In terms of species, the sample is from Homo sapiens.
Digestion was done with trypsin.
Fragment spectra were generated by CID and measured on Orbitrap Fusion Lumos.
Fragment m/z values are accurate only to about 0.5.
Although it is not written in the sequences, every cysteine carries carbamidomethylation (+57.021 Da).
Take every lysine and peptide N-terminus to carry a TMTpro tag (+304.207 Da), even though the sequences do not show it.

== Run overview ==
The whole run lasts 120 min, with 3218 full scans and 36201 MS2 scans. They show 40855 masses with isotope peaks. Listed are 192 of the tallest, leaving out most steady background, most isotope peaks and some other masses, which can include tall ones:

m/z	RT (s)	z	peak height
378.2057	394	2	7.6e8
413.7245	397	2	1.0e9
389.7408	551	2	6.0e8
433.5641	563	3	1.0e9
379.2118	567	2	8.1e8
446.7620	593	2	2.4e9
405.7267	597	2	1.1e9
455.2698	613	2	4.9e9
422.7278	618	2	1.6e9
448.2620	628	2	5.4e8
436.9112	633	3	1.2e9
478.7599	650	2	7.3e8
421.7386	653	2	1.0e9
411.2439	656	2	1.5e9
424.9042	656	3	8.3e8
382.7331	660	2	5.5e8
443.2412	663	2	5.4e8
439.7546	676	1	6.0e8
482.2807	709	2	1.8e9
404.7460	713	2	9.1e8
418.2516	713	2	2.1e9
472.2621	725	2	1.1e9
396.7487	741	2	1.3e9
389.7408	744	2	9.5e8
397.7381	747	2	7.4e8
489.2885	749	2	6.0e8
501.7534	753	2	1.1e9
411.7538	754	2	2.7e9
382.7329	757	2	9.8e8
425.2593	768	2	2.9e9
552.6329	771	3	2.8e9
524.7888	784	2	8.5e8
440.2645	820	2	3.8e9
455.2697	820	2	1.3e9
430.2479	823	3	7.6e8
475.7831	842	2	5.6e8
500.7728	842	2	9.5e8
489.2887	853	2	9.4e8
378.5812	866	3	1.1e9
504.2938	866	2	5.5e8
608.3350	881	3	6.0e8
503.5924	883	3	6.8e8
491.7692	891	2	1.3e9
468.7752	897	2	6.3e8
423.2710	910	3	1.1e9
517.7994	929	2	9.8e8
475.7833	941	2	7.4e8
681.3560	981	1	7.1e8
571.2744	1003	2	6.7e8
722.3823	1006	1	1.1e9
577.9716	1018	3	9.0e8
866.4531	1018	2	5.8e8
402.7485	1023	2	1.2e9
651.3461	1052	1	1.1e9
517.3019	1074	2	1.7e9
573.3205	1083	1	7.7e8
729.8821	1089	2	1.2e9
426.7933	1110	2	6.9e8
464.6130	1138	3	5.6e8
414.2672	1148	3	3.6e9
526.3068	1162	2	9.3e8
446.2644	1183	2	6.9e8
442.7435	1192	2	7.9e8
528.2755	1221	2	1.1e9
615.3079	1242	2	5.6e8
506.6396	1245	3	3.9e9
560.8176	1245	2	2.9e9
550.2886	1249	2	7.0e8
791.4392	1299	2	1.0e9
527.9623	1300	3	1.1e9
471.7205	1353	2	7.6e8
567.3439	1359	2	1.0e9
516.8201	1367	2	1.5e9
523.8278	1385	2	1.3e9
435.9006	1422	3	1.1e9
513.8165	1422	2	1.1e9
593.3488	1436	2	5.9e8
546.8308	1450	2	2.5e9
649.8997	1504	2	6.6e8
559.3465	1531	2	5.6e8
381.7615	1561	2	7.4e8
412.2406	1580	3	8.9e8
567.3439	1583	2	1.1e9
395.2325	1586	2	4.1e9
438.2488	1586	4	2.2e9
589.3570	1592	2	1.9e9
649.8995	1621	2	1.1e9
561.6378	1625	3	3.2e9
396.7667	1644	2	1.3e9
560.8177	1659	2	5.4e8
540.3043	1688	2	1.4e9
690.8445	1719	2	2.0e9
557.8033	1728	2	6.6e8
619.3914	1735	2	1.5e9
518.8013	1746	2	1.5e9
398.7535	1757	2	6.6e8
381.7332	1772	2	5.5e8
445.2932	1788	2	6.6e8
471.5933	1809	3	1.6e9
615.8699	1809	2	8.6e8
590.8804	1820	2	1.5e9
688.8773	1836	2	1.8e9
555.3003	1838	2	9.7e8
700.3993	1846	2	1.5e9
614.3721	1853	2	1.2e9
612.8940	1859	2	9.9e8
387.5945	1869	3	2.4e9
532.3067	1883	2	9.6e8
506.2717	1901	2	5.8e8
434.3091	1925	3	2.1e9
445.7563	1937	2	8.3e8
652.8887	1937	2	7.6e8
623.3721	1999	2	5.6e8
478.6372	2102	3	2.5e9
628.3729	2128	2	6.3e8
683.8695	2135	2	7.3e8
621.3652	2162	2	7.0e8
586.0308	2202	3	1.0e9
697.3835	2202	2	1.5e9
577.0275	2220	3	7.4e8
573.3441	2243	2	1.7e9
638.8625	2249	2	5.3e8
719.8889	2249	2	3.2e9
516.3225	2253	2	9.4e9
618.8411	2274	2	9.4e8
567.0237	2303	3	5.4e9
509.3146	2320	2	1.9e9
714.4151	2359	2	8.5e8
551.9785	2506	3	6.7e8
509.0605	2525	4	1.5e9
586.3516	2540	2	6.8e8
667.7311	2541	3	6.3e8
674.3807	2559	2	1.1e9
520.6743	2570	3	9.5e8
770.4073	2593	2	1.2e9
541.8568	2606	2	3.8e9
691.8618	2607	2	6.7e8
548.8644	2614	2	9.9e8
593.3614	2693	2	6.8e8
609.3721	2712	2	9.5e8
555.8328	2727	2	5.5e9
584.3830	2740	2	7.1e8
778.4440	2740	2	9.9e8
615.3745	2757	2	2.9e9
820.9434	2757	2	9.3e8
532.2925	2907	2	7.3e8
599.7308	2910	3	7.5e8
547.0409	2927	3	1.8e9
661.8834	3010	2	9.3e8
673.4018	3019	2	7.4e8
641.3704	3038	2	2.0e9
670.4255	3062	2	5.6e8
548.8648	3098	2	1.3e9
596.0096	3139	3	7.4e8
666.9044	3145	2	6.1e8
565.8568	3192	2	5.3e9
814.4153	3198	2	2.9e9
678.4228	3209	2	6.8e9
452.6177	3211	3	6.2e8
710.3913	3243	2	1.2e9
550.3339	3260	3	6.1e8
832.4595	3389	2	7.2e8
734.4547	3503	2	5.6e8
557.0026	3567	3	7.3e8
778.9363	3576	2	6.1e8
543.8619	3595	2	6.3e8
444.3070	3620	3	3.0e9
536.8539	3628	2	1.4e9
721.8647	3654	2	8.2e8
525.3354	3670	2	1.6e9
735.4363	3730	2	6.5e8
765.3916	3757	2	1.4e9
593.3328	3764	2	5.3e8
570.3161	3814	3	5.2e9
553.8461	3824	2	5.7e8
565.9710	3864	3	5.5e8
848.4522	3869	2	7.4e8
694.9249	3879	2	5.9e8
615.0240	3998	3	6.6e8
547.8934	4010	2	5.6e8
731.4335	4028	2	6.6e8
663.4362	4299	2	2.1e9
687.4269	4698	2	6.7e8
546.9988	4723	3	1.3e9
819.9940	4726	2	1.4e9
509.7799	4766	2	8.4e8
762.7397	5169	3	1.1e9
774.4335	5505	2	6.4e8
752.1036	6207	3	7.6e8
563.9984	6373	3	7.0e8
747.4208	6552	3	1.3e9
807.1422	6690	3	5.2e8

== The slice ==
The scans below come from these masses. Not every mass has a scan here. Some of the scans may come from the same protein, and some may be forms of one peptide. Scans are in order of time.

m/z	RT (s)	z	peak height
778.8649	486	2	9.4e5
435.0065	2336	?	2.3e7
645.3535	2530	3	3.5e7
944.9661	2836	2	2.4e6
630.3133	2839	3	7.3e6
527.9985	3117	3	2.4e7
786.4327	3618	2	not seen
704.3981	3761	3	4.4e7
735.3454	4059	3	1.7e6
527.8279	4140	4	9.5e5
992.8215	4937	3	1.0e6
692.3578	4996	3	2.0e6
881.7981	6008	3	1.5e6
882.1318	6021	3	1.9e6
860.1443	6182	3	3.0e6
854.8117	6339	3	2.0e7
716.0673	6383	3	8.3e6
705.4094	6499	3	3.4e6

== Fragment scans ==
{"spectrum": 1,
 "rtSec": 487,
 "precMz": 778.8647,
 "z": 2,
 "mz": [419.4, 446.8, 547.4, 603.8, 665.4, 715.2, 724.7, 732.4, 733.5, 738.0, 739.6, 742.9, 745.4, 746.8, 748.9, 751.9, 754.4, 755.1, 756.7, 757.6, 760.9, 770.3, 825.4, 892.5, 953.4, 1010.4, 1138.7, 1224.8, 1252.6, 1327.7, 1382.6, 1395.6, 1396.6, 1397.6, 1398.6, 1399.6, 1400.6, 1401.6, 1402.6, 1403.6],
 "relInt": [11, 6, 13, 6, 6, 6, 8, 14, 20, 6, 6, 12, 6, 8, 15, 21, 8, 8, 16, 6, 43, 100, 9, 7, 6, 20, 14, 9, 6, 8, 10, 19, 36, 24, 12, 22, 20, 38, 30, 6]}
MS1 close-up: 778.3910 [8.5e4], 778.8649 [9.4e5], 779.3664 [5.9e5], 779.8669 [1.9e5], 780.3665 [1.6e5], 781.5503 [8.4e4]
Marked peaks:
- 665.4: y6
- 825.4: y7
- 953.4: y8
- 1010.4: y9
- 1138.7: y10
- 419.4: b1
- 547.4: b2
- 732.4: b4
- 892.5: b5
- 1224.8: b8
- 1382.6: b10
- 770.3: precursor-H2O++
Proposed peptide: NQGQCCTAASR
Est. probability: 99%
Source protein: Retinaldehyde dehydrogenase 3 (ALDH1A3, P47895)

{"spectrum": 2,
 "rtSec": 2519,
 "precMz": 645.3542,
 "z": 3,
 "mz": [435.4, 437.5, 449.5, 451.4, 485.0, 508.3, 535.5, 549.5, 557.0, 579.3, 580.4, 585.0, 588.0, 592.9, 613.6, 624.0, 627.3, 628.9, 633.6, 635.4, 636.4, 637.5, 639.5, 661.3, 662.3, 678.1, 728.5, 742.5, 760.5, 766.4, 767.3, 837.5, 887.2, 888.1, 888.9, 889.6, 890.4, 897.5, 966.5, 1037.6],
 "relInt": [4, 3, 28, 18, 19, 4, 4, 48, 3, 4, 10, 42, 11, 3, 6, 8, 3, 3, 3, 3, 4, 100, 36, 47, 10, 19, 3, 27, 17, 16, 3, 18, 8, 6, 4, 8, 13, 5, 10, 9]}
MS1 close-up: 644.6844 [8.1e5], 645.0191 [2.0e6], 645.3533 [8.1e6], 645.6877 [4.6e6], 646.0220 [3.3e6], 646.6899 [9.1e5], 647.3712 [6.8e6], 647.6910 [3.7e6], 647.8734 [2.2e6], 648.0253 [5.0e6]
Marked peaks:
- 451.4: y1
- 580.4: y2
- 766.4: y4
- 837.5: y5
- 966.5: y6
- 1037.6: y7
- 588.0: y8++
- 661.3: b3
- 760.5: b4
- 897.5: b5
- 449.5: b5++
- 485.0: b6++
- 549.5: b7++
- 585.0: b8++
- 678.1: b10++
- 637.5: y3 or y9++
- 742.5: b11++ or b4-H2O
- 639.5: precursor-H2O+++
- 662.3: b3 iso1
- 767.3: y4 iso1
Proposed peptide: LQDVHAEAEGEK
Est. probability: 99%
Source protein: Interferon-induced protein with tetratricopeptide repeats 5 (IFIT5, Q13325)

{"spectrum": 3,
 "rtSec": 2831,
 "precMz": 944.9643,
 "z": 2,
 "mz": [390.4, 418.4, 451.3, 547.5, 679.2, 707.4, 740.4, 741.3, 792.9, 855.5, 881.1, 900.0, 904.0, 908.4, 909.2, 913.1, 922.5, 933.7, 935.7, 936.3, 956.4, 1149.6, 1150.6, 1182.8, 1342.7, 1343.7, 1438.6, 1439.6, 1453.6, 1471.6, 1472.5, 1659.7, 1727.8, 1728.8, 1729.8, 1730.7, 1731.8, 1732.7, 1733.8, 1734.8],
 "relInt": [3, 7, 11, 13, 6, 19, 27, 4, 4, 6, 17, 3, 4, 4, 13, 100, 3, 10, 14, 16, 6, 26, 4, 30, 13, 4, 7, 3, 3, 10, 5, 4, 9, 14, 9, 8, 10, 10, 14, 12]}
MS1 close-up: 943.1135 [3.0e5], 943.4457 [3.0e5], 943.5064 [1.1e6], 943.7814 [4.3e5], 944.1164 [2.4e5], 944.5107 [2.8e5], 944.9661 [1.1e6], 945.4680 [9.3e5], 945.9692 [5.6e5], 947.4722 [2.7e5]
Marked peaks:
- 451.3: y1
- 740.4: y3
- 855.5: y4
- 956.4: y5
- 1182.8: y7
- 1342.7: y8
- 1471.6: y9
- 418.4: b1
- 547.5: b2
- 707.4: b3
- 933.7: b5
- 1149.6: b7
- 1438.6: b9
- 1453.6: y9-H2O
- 390.4: a1
- 936.3: precursor-H2O++
- 741.3: y3 iso1
- 1150.6: b7 iso1
- 1343.7: y8 iso1
- 1439.6: b9 iso1
- 1472.5: y9 iso1
Proposed peptide: LECPETDCEK
Est. probability: 99%
Source protein: Interferon-induced protein with tetratricopeptide repeats 5 (IFIT5, Q13325)

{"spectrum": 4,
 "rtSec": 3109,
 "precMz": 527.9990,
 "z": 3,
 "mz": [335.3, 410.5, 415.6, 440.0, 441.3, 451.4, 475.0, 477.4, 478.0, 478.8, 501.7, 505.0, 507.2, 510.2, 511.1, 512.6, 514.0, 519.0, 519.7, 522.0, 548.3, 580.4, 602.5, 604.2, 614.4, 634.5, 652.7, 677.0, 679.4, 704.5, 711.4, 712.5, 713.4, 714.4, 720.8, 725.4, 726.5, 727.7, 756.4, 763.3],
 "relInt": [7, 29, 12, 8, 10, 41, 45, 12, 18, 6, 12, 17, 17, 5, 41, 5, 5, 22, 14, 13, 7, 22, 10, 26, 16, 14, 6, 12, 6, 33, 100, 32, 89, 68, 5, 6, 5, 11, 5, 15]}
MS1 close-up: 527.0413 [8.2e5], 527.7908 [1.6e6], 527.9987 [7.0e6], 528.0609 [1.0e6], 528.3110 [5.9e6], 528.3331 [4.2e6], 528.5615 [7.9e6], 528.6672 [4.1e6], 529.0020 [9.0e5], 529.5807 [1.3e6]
Marked peaks:
- 410.5: y4++
- 475.0: y5++
- 634.5: b3
- 763.3: b4
- 704.5: b7++
- 477.4: a2
- 522.0: precursor-H2O+++
Proposed peptide: SIEEVIKR
Est. probability: 95%
Source protein: Retinaldehyde dehydrogenase 3 (ALDH1A3, P47895)

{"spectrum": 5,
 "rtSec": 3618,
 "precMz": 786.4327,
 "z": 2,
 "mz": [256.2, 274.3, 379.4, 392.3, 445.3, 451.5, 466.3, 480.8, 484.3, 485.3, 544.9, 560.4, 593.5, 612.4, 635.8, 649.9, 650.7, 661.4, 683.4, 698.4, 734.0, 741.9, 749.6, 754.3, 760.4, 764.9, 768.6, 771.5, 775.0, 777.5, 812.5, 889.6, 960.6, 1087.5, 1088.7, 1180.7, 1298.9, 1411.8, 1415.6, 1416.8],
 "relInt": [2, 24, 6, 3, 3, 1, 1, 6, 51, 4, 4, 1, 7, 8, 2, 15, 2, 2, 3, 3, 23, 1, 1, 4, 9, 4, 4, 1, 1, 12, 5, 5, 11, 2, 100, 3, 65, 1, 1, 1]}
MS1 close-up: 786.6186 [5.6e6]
Marked peaks:
- 274.3: y3
- 484.3: y5
- 612.4: y6
- 683.4: y7
- 812.5: y8
- 1180.7: y12
- 392.3: b1
- 560.4: b3
- 661.4: b4
- 760.4: b5
- 889.6: b6
- 960.6: b7
- 1088.7: b8
- 1298.9: b10
- 256.2: y3-H2O
- 777.5: precursor-H2O++
- 485.3: y5 iso1
Proposed peptide: SPATVEAQPLPAS
Est. probability: 99%
Source protein: Coiled-coil-helix-coiled-coil-helix domain-containing protein 5 (CHCHD5, Q9BSY4)

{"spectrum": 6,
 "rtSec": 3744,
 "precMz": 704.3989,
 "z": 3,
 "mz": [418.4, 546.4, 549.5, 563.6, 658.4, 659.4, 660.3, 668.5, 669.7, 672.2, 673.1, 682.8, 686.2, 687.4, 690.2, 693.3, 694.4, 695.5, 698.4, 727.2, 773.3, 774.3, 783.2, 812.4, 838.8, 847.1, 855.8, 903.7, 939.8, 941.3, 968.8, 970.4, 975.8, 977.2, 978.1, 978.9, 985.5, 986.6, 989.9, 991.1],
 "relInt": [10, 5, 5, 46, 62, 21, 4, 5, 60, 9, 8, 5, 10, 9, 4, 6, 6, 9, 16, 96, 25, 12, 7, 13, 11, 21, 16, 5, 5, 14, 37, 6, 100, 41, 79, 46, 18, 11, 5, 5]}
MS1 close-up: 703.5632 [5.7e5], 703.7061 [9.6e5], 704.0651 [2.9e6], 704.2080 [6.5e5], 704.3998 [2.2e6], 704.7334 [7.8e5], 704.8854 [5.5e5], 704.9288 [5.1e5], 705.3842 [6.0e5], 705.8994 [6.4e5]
Marked peaks: no ion series assigned
Proposed peptide: unidentified

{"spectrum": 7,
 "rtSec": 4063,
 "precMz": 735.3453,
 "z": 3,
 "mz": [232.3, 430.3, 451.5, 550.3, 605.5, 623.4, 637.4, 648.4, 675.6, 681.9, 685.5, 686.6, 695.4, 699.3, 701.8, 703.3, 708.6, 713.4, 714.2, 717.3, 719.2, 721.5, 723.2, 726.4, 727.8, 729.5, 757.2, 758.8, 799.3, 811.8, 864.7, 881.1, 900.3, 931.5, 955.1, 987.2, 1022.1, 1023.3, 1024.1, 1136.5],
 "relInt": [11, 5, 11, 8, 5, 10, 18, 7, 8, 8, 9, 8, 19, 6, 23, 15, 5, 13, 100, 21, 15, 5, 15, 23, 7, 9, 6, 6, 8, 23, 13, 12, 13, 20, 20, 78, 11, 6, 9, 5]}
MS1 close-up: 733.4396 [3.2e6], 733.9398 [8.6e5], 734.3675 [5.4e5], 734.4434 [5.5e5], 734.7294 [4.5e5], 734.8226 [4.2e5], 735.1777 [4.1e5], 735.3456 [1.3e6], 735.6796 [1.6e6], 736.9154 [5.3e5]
Marked peaks:
- 232.3: y2
- 931.5: y8
- 681.9: y11++
- 713.4: b3
- 1136.5: b6
- 637.4: b7++
- 799.3: b10++
- 881.1: b11++
- 987.2: b13++
- 695.4: b3-H2O
- 685.5: a3
- 729.5: precursor-H2O+++
Proposed peptide: FTCEM[+15.9949]FHPNIYPDGR
Est. probability: 99%
Source protein: Ubiquitin-conjugating enzyme E2 G2 (UBE2G2, P60604)

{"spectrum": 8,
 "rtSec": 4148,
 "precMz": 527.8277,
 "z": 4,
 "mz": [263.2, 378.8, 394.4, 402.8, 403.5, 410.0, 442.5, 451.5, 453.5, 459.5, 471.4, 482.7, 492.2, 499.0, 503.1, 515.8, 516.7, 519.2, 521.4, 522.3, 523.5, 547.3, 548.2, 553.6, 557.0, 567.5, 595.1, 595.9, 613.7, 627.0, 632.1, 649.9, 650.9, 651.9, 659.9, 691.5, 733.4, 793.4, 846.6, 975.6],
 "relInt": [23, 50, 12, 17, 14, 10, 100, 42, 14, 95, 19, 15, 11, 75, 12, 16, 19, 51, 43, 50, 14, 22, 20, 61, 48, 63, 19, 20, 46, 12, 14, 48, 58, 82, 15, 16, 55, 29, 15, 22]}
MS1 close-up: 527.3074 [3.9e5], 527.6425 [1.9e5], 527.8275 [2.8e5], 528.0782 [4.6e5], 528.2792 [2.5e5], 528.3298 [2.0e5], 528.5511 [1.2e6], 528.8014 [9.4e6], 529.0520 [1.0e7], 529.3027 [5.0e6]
Marked peaks:
- 451.5: y1
- 442.5: y2++
- 499.0: y3++
- 567.5: y4++
- 632.1: y5++
- 459.5: y6+++
- 521.4: y8+++
- 547.3: b2
- 733.4: b4
- 846.6: b5
- 975.6: b6
- 557.0: b7++
- 613.7: b8++
- 553.6: b9+++
- 519.2: a2
Proposed peptide: IEADLEHLKK
Est. probability: 99%
Source protein: Rho guanine nucleotide exchange factor 12 (ARHGEF12, Q9NZN5)

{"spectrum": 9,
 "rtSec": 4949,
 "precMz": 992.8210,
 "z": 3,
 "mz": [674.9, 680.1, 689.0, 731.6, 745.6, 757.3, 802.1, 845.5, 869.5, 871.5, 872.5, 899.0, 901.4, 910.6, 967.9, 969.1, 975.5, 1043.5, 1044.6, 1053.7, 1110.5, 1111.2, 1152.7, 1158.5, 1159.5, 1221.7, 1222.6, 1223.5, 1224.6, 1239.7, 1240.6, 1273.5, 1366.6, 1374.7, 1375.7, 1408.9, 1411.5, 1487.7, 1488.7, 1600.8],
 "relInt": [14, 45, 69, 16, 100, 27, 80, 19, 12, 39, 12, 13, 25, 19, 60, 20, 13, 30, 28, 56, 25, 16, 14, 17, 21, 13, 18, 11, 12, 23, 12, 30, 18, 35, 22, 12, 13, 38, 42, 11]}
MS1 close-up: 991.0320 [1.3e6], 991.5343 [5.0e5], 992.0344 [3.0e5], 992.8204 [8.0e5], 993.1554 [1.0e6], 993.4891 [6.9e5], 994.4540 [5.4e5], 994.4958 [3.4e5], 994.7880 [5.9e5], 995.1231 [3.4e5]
Marked peaks:
- 757.3: y7
- 871.5: y8
- 1043.5: y10
- 1158.5: y11
- 1374.7: y13
- 1487.7: y14
- 1600.8: y15
- 1222.6: y23++
- 1152.7: b8
- 1239.7: b9
- 689.0: b10++
- 745.6: b11++
- 802.1: b12++
- 845.5: b13++
- 967.9: b15++
- 1053.7: b17++
- 1110.5: b18++
- 1159.5: b19++
- 1273.5: b21++
- 1366.6: b23++
- 1221.7: b9-H2O
- 869.5: y16++ or a5
- 872.5: y8 iso1
- 1240.6: b9 iso1
- 1375.7: y13 iso1
- 1488.7: y14 iso1
Proposed peptide: EVSYNALASHIISEDGDNPEVGEAR
Est. probability: 99%
Source protein: PAX-interacting protein 1 (PAXIP1, Q6ZW49)

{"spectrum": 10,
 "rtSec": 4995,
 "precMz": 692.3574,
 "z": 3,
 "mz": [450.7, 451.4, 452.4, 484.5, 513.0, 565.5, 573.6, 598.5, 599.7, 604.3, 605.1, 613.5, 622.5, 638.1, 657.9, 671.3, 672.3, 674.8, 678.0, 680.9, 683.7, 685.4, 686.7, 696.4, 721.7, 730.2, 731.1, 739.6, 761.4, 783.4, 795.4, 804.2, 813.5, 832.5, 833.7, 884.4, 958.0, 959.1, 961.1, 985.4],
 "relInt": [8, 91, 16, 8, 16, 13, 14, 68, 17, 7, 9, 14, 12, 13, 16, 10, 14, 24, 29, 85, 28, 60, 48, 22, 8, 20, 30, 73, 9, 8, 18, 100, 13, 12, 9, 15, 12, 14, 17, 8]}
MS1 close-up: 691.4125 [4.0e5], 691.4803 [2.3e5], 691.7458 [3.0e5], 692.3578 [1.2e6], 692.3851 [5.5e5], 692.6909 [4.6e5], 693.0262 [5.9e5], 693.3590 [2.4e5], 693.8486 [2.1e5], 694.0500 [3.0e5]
Marked peaks:
- 451.4: y1
- 598.5: y2
- 685.4: y3
- 832.5: y4
- 696.4: b3
- 783.4: b4
- 884.4: b5
- 985.4: b6
- 565.5: b8++
- 622.5: b9++
- 739.6: b11++
- 484.5: b6-H2O++
- 513.0: b7-H2O++
- 613.5: b9-H2O++
- 686.7: precursor-H2O+++
Proposed peptide: FDESTTGSNFSFK
Est. probability: 99%
Source protein: RANBP2-like and GRIP domain-containing protein 5/6 (RGPD5, Q99666) (or a close relative)

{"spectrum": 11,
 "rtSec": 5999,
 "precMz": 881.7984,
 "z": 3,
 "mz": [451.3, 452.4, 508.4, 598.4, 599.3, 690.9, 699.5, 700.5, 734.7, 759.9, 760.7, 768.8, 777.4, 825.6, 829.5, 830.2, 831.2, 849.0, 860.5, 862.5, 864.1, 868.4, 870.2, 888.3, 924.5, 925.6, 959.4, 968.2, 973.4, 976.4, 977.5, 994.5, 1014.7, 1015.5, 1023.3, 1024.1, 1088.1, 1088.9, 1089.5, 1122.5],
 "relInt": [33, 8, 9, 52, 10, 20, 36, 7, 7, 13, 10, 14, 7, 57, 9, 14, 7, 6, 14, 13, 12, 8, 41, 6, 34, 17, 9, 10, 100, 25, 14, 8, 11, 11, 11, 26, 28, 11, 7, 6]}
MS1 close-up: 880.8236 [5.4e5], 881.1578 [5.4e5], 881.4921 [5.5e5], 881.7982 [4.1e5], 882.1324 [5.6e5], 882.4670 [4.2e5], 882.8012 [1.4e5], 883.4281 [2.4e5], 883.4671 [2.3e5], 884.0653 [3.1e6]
Marked peaks:
- 451.3: y1
- 598.4: y2
- 699.5: y3
- 862.5: y4
- 976.4: y5
- 1089.5: y6
- 860.5: y12++
- 777.4: b5
- 924.5: b6
- 1122.5: b8
- 690.9: b10++
- 973.4: b15++
- 768.8: b12-H2O++
- 825.6: b13-H2O++
- 1014.7: b16-H2O++
- 1088.1: b17-H2O++
- 452.4: y1 iso1
- 599.3: y2 iso1
- 700.5: y3 iso1
- 925.6: b6 iso1
Proposed peptide: NLSASFPTEESSINYTFK
Est. probability: 99%
Source protein: RANBP2-like and GRIP domain-containing protein 5/6 (RGPD5, Q99666) (or a close relative)

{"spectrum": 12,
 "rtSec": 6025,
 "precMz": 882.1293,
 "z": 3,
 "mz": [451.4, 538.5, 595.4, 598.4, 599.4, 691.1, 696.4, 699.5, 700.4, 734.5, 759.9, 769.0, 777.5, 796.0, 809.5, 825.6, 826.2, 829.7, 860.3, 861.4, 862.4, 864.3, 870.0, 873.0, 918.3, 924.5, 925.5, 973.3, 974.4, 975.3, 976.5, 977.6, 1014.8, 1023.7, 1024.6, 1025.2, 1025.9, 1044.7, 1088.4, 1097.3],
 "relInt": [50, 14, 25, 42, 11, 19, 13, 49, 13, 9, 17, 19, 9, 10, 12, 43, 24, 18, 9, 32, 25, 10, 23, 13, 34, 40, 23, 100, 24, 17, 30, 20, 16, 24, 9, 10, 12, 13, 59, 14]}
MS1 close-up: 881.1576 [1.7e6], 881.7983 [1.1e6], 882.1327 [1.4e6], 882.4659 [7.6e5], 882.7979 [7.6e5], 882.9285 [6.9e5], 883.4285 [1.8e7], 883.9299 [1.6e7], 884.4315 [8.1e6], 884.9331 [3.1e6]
Marked peaks:
- 451.4: y1
- 598.4: y2
- 699.5: y3
- 976.5: y5
- 777.5: b5
- 924.5: b6
- 691.1: b10++
- 734.5: b11++
- 973.3: b15++
- 1023.7: b16++
- 1097.3: b17++
- 769.0: b12-H2O++
- 825.6: b13-H2O++
- 1088.4: b17-H2O++
- 599.4: y2 iso1
- 700.4: y3 iso1
- 925.5: b6 iso1
Proposed peptide: NLSASFPTEESSINYTFK isolated at M+1
Est. probability: 95%
Source protein: RANBP2-like and GRIP domain-containing protein 5/6 (RGPD5, Q99666) (or a close relative)

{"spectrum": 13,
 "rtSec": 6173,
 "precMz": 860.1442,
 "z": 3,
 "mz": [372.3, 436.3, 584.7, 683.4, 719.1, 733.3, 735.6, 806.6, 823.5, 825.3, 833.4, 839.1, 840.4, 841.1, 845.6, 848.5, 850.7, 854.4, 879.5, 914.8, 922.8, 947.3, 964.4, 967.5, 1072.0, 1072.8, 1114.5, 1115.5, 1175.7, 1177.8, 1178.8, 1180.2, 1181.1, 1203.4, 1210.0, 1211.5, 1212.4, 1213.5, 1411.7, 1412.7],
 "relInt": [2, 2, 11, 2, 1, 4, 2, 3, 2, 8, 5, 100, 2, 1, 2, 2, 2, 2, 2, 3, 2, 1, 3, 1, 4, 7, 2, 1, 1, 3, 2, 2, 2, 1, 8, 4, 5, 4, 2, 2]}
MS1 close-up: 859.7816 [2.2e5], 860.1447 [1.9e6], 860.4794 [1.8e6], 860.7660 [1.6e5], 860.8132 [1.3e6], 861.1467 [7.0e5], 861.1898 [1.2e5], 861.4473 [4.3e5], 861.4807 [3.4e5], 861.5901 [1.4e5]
Marked peaks:
- 436.3: y3
- 967.5: y8
- 1114.5: y9
- 1411.7: y12
- 584.7: b5++
- 806.6: b9++
- 914.8: b11++
- 964.4: b12++
- 1072.0: b14++
- 1115.5: y9 iso1
- 1412.7: y12 iso1
Proposed peptide: GLFIKPTVFSEVTDNM[+15.9949]R
Est. probability: 99%
Source protein: Retinaldehyde dehydrogenase 3 (ALDH1A3, P47895)

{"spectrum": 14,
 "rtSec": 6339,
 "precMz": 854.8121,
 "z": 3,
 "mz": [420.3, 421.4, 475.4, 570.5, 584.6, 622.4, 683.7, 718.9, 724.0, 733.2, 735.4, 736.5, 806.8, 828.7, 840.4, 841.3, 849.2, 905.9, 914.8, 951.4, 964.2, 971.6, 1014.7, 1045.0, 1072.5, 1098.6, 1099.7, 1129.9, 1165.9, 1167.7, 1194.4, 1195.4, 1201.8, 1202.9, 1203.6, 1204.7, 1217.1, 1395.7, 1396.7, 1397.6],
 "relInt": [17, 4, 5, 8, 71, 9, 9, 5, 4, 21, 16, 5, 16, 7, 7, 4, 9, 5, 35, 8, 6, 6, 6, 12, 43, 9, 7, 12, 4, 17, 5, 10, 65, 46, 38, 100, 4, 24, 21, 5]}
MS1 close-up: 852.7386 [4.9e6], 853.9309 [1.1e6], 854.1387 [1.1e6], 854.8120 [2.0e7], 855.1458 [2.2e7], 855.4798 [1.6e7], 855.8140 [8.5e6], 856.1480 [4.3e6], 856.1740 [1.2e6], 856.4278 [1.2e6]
Compared with scan 13, the neutral mass is about 16.00 Da lighter. The peaks in common include scan 13's b5++, b9++, b12++ and b14++. Shifted by that mass: that scan's y3 to 420.3, y8 to 951.4, y9 to 1098.6, y12 to 1395.7.
Marked peaks:
- 420.3: y3
- 735.4: y6
- 951.4: y8
- 1098.6: y9
- 1395.7: y12
- 1045.0: y15++
- 475.4: b2
- 622.4: b3
- 1167.7: b5
- 584.6: b5++
- 683.7: b7++
- 733.2: b8++
- 806.8: b9++
- 964.2: b12++
- 1014.7: b13++
- 1072.5: b14++
- 724.0: b8-H2O++
- 914.8: b11++ or y13++
- 849.2: precursor-H2O+++
- 421.4: y3 iso1
- 736.5: y6 iso1
- 1099.7: y9 iso1
- 1396.7: y12 iso1
Proposed peptide: GLFIKPTVFSEVTDNMR
Est. probability: 99%
Source protein: Retinaldehyde dehydrogenase 3 (ALDH1A3, P47895)

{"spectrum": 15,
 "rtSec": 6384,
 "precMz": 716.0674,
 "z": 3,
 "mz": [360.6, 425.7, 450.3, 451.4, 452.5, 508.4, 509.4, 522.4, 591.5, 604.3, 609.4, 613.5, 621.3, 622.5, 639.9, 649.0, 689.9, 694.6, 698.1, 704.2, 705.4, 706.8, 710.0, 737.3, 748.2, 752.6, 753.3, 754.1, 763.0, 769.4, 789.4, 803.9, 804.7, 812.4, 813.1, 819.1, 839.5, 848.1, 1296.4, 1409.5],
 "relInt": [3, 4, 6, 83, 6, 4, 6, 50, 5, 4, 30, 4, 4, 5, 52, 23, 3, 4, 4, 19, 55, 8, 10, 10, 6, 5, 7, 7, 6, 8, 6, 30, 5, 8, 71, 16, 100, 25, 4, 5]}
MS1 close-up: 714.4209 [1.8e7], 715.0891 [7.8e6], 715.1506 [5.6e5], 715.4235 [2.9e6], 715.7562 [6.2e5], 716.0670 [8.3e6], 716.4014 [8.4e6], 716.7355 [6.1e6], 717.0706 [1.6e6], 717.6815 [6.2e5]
Marked peaks:
- 451.4: y1
- 522.4: y2
- 609.4: y3
- 737.3: y4
- 425.7: y5++
- 789.4: b4
- 613.5: b8++
- 649.0: b9++
- 705.4: b10++
- 769.4: b11++
- 813.1: b12++
- 848.1: y13-H2O++
- 604.3: b8-H2O++
- 639.9: b9-H2O++
- 803.9: b12-H2O++
- 839.5: b13-H2O++
- 710.0: precursor-H2O+++
- 452.5: y1 iso1
Proposed peptide: ELLESFDSALQSAK
Est. probability: 90%
Source protein: RANBP2-like and GRIP domain-containing protein 5/6 (RGPD5, Q99666) (or a close relative)

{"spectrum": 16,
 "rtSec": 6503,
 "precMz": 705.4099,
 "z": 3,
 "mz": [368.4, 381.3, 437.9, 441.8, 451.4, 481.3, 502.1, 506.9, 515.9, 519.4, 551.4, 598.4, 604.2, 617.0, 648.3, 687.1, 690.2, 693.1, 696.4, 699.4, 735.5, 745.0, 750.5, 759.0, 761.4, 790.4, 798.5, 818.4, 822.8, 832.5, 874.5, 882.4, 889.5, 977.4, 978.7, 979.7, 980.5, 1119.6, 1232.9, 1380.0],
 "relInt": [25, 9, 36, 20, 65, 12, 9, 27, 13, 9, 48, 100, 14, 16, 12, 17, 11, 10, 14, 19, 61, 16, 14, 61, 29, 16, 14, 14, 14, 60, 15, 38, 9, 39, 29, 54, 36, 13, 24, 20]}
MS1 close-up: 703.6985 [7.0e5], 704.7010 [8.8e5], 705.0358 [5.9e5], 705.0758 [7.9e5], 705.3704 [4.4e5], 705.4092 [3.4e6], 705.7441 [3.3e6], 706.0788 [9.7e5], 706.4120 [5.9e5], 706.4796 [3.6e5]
Marked peaks:
- 451.4: y1
- 598.4: y2
- 735.5: y3
- 368.4: y3++
- 882.4: y4
- 441.8: y4++
- 798.5: y11++
- 519.4: b2
- 648.3: b3
- 761.4: b4
- 381.3: b4++
- 874.5: b5
- 437.9: b5++
- 481.3: b6++
- 1119.6: b8
- 1232.9: b9
- 617.0: b9++
- 1380.0: b10
- 759.0: b11++
- 832.5: b12++
- 978.7: y5-NH3
- 515.9: b7-H2O++
- 551.4: b8-H2O++
Proposed peptide: VDELISSAIFHFK
Est. probability: 99%
Source protein: Interferon-induced protein with tetratricopeptide repeats 5 (IFIT5, Q13325)

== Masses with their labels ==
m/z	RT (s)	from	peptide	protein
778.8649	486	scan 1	NQGQCCTAASR	ALDH1A3
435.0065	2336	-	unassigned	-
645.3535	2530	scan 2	LQDVHAEAEGEK	IFIT5
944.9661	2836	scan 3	LECPETDCEK	IFIT5
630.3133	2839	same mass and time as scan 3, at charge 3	LECPETDCEK	IFIT5
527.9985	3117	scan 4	SIEEVIKR	ALDH1A3
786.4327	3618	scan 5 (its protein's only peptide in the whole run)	SPATVEAQPLPAS	CHCHD5 (rests on one peptide)
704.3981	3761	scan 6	unassigned	-
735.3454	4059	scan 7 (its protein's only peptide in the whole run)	FTCEM[+15.9949]FHPNIYPDGR	UBE2G2 (rests on one peptide)
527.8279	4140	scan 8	IEADLEHLKK	ARHGEF12
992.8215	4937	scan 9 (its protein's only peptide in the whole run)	EVSYNALASHIISEDGDNPEVGEAR	PAXIP1 (rests on one peptide)
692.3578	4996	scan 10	FDESTTGSNFSFK	RGPD5 (or a close relative)
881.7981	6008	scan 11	NLSASFPTEESSINYTFK	RGPD5 (or a close relative)
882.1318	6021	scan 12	NLSASFPTEESSINYTFK isolated at M+1	RGPD5 (or a close relative)
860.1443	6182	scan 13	GLFIKPTVFSEVTDNM[+15.9949]R	ALDH1A3
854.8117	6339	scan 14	GLFIKPTVFSEVTDNMR	ALDH1A3
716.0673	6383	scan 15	ELLESFDSALQSAK	RGPD5 (or a close relative)
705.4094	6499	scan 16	VDELISSAIFHFK	IFIT5

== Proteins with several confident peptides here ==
- Scans 1, 4, 13 and 14: 3 peptides of Retinaldehyde dehydrogenase 3 (ALDH1A3, P47895). These scans cover residues 309-319, 390-406 and 424-431 of its 512 residues.
- Scans 2, 3 and 16: 3 peptides of Interferon-induced protein with tetratricopeptide repeats 5 (IFIT5, Q13325). These scans cover residues 135-144, 225-236 and 316-328 of its 482 residues.
- Scans 10, 11, 12 and 15: 3 peptides of RANBP2-like and GRIP domain-containing protein 5/6 (RGPD5, Q99666). These scans cover residues 257-270, 1284-1296 and 1619-1636 of its 1765 residues. Each could also come from a close relative.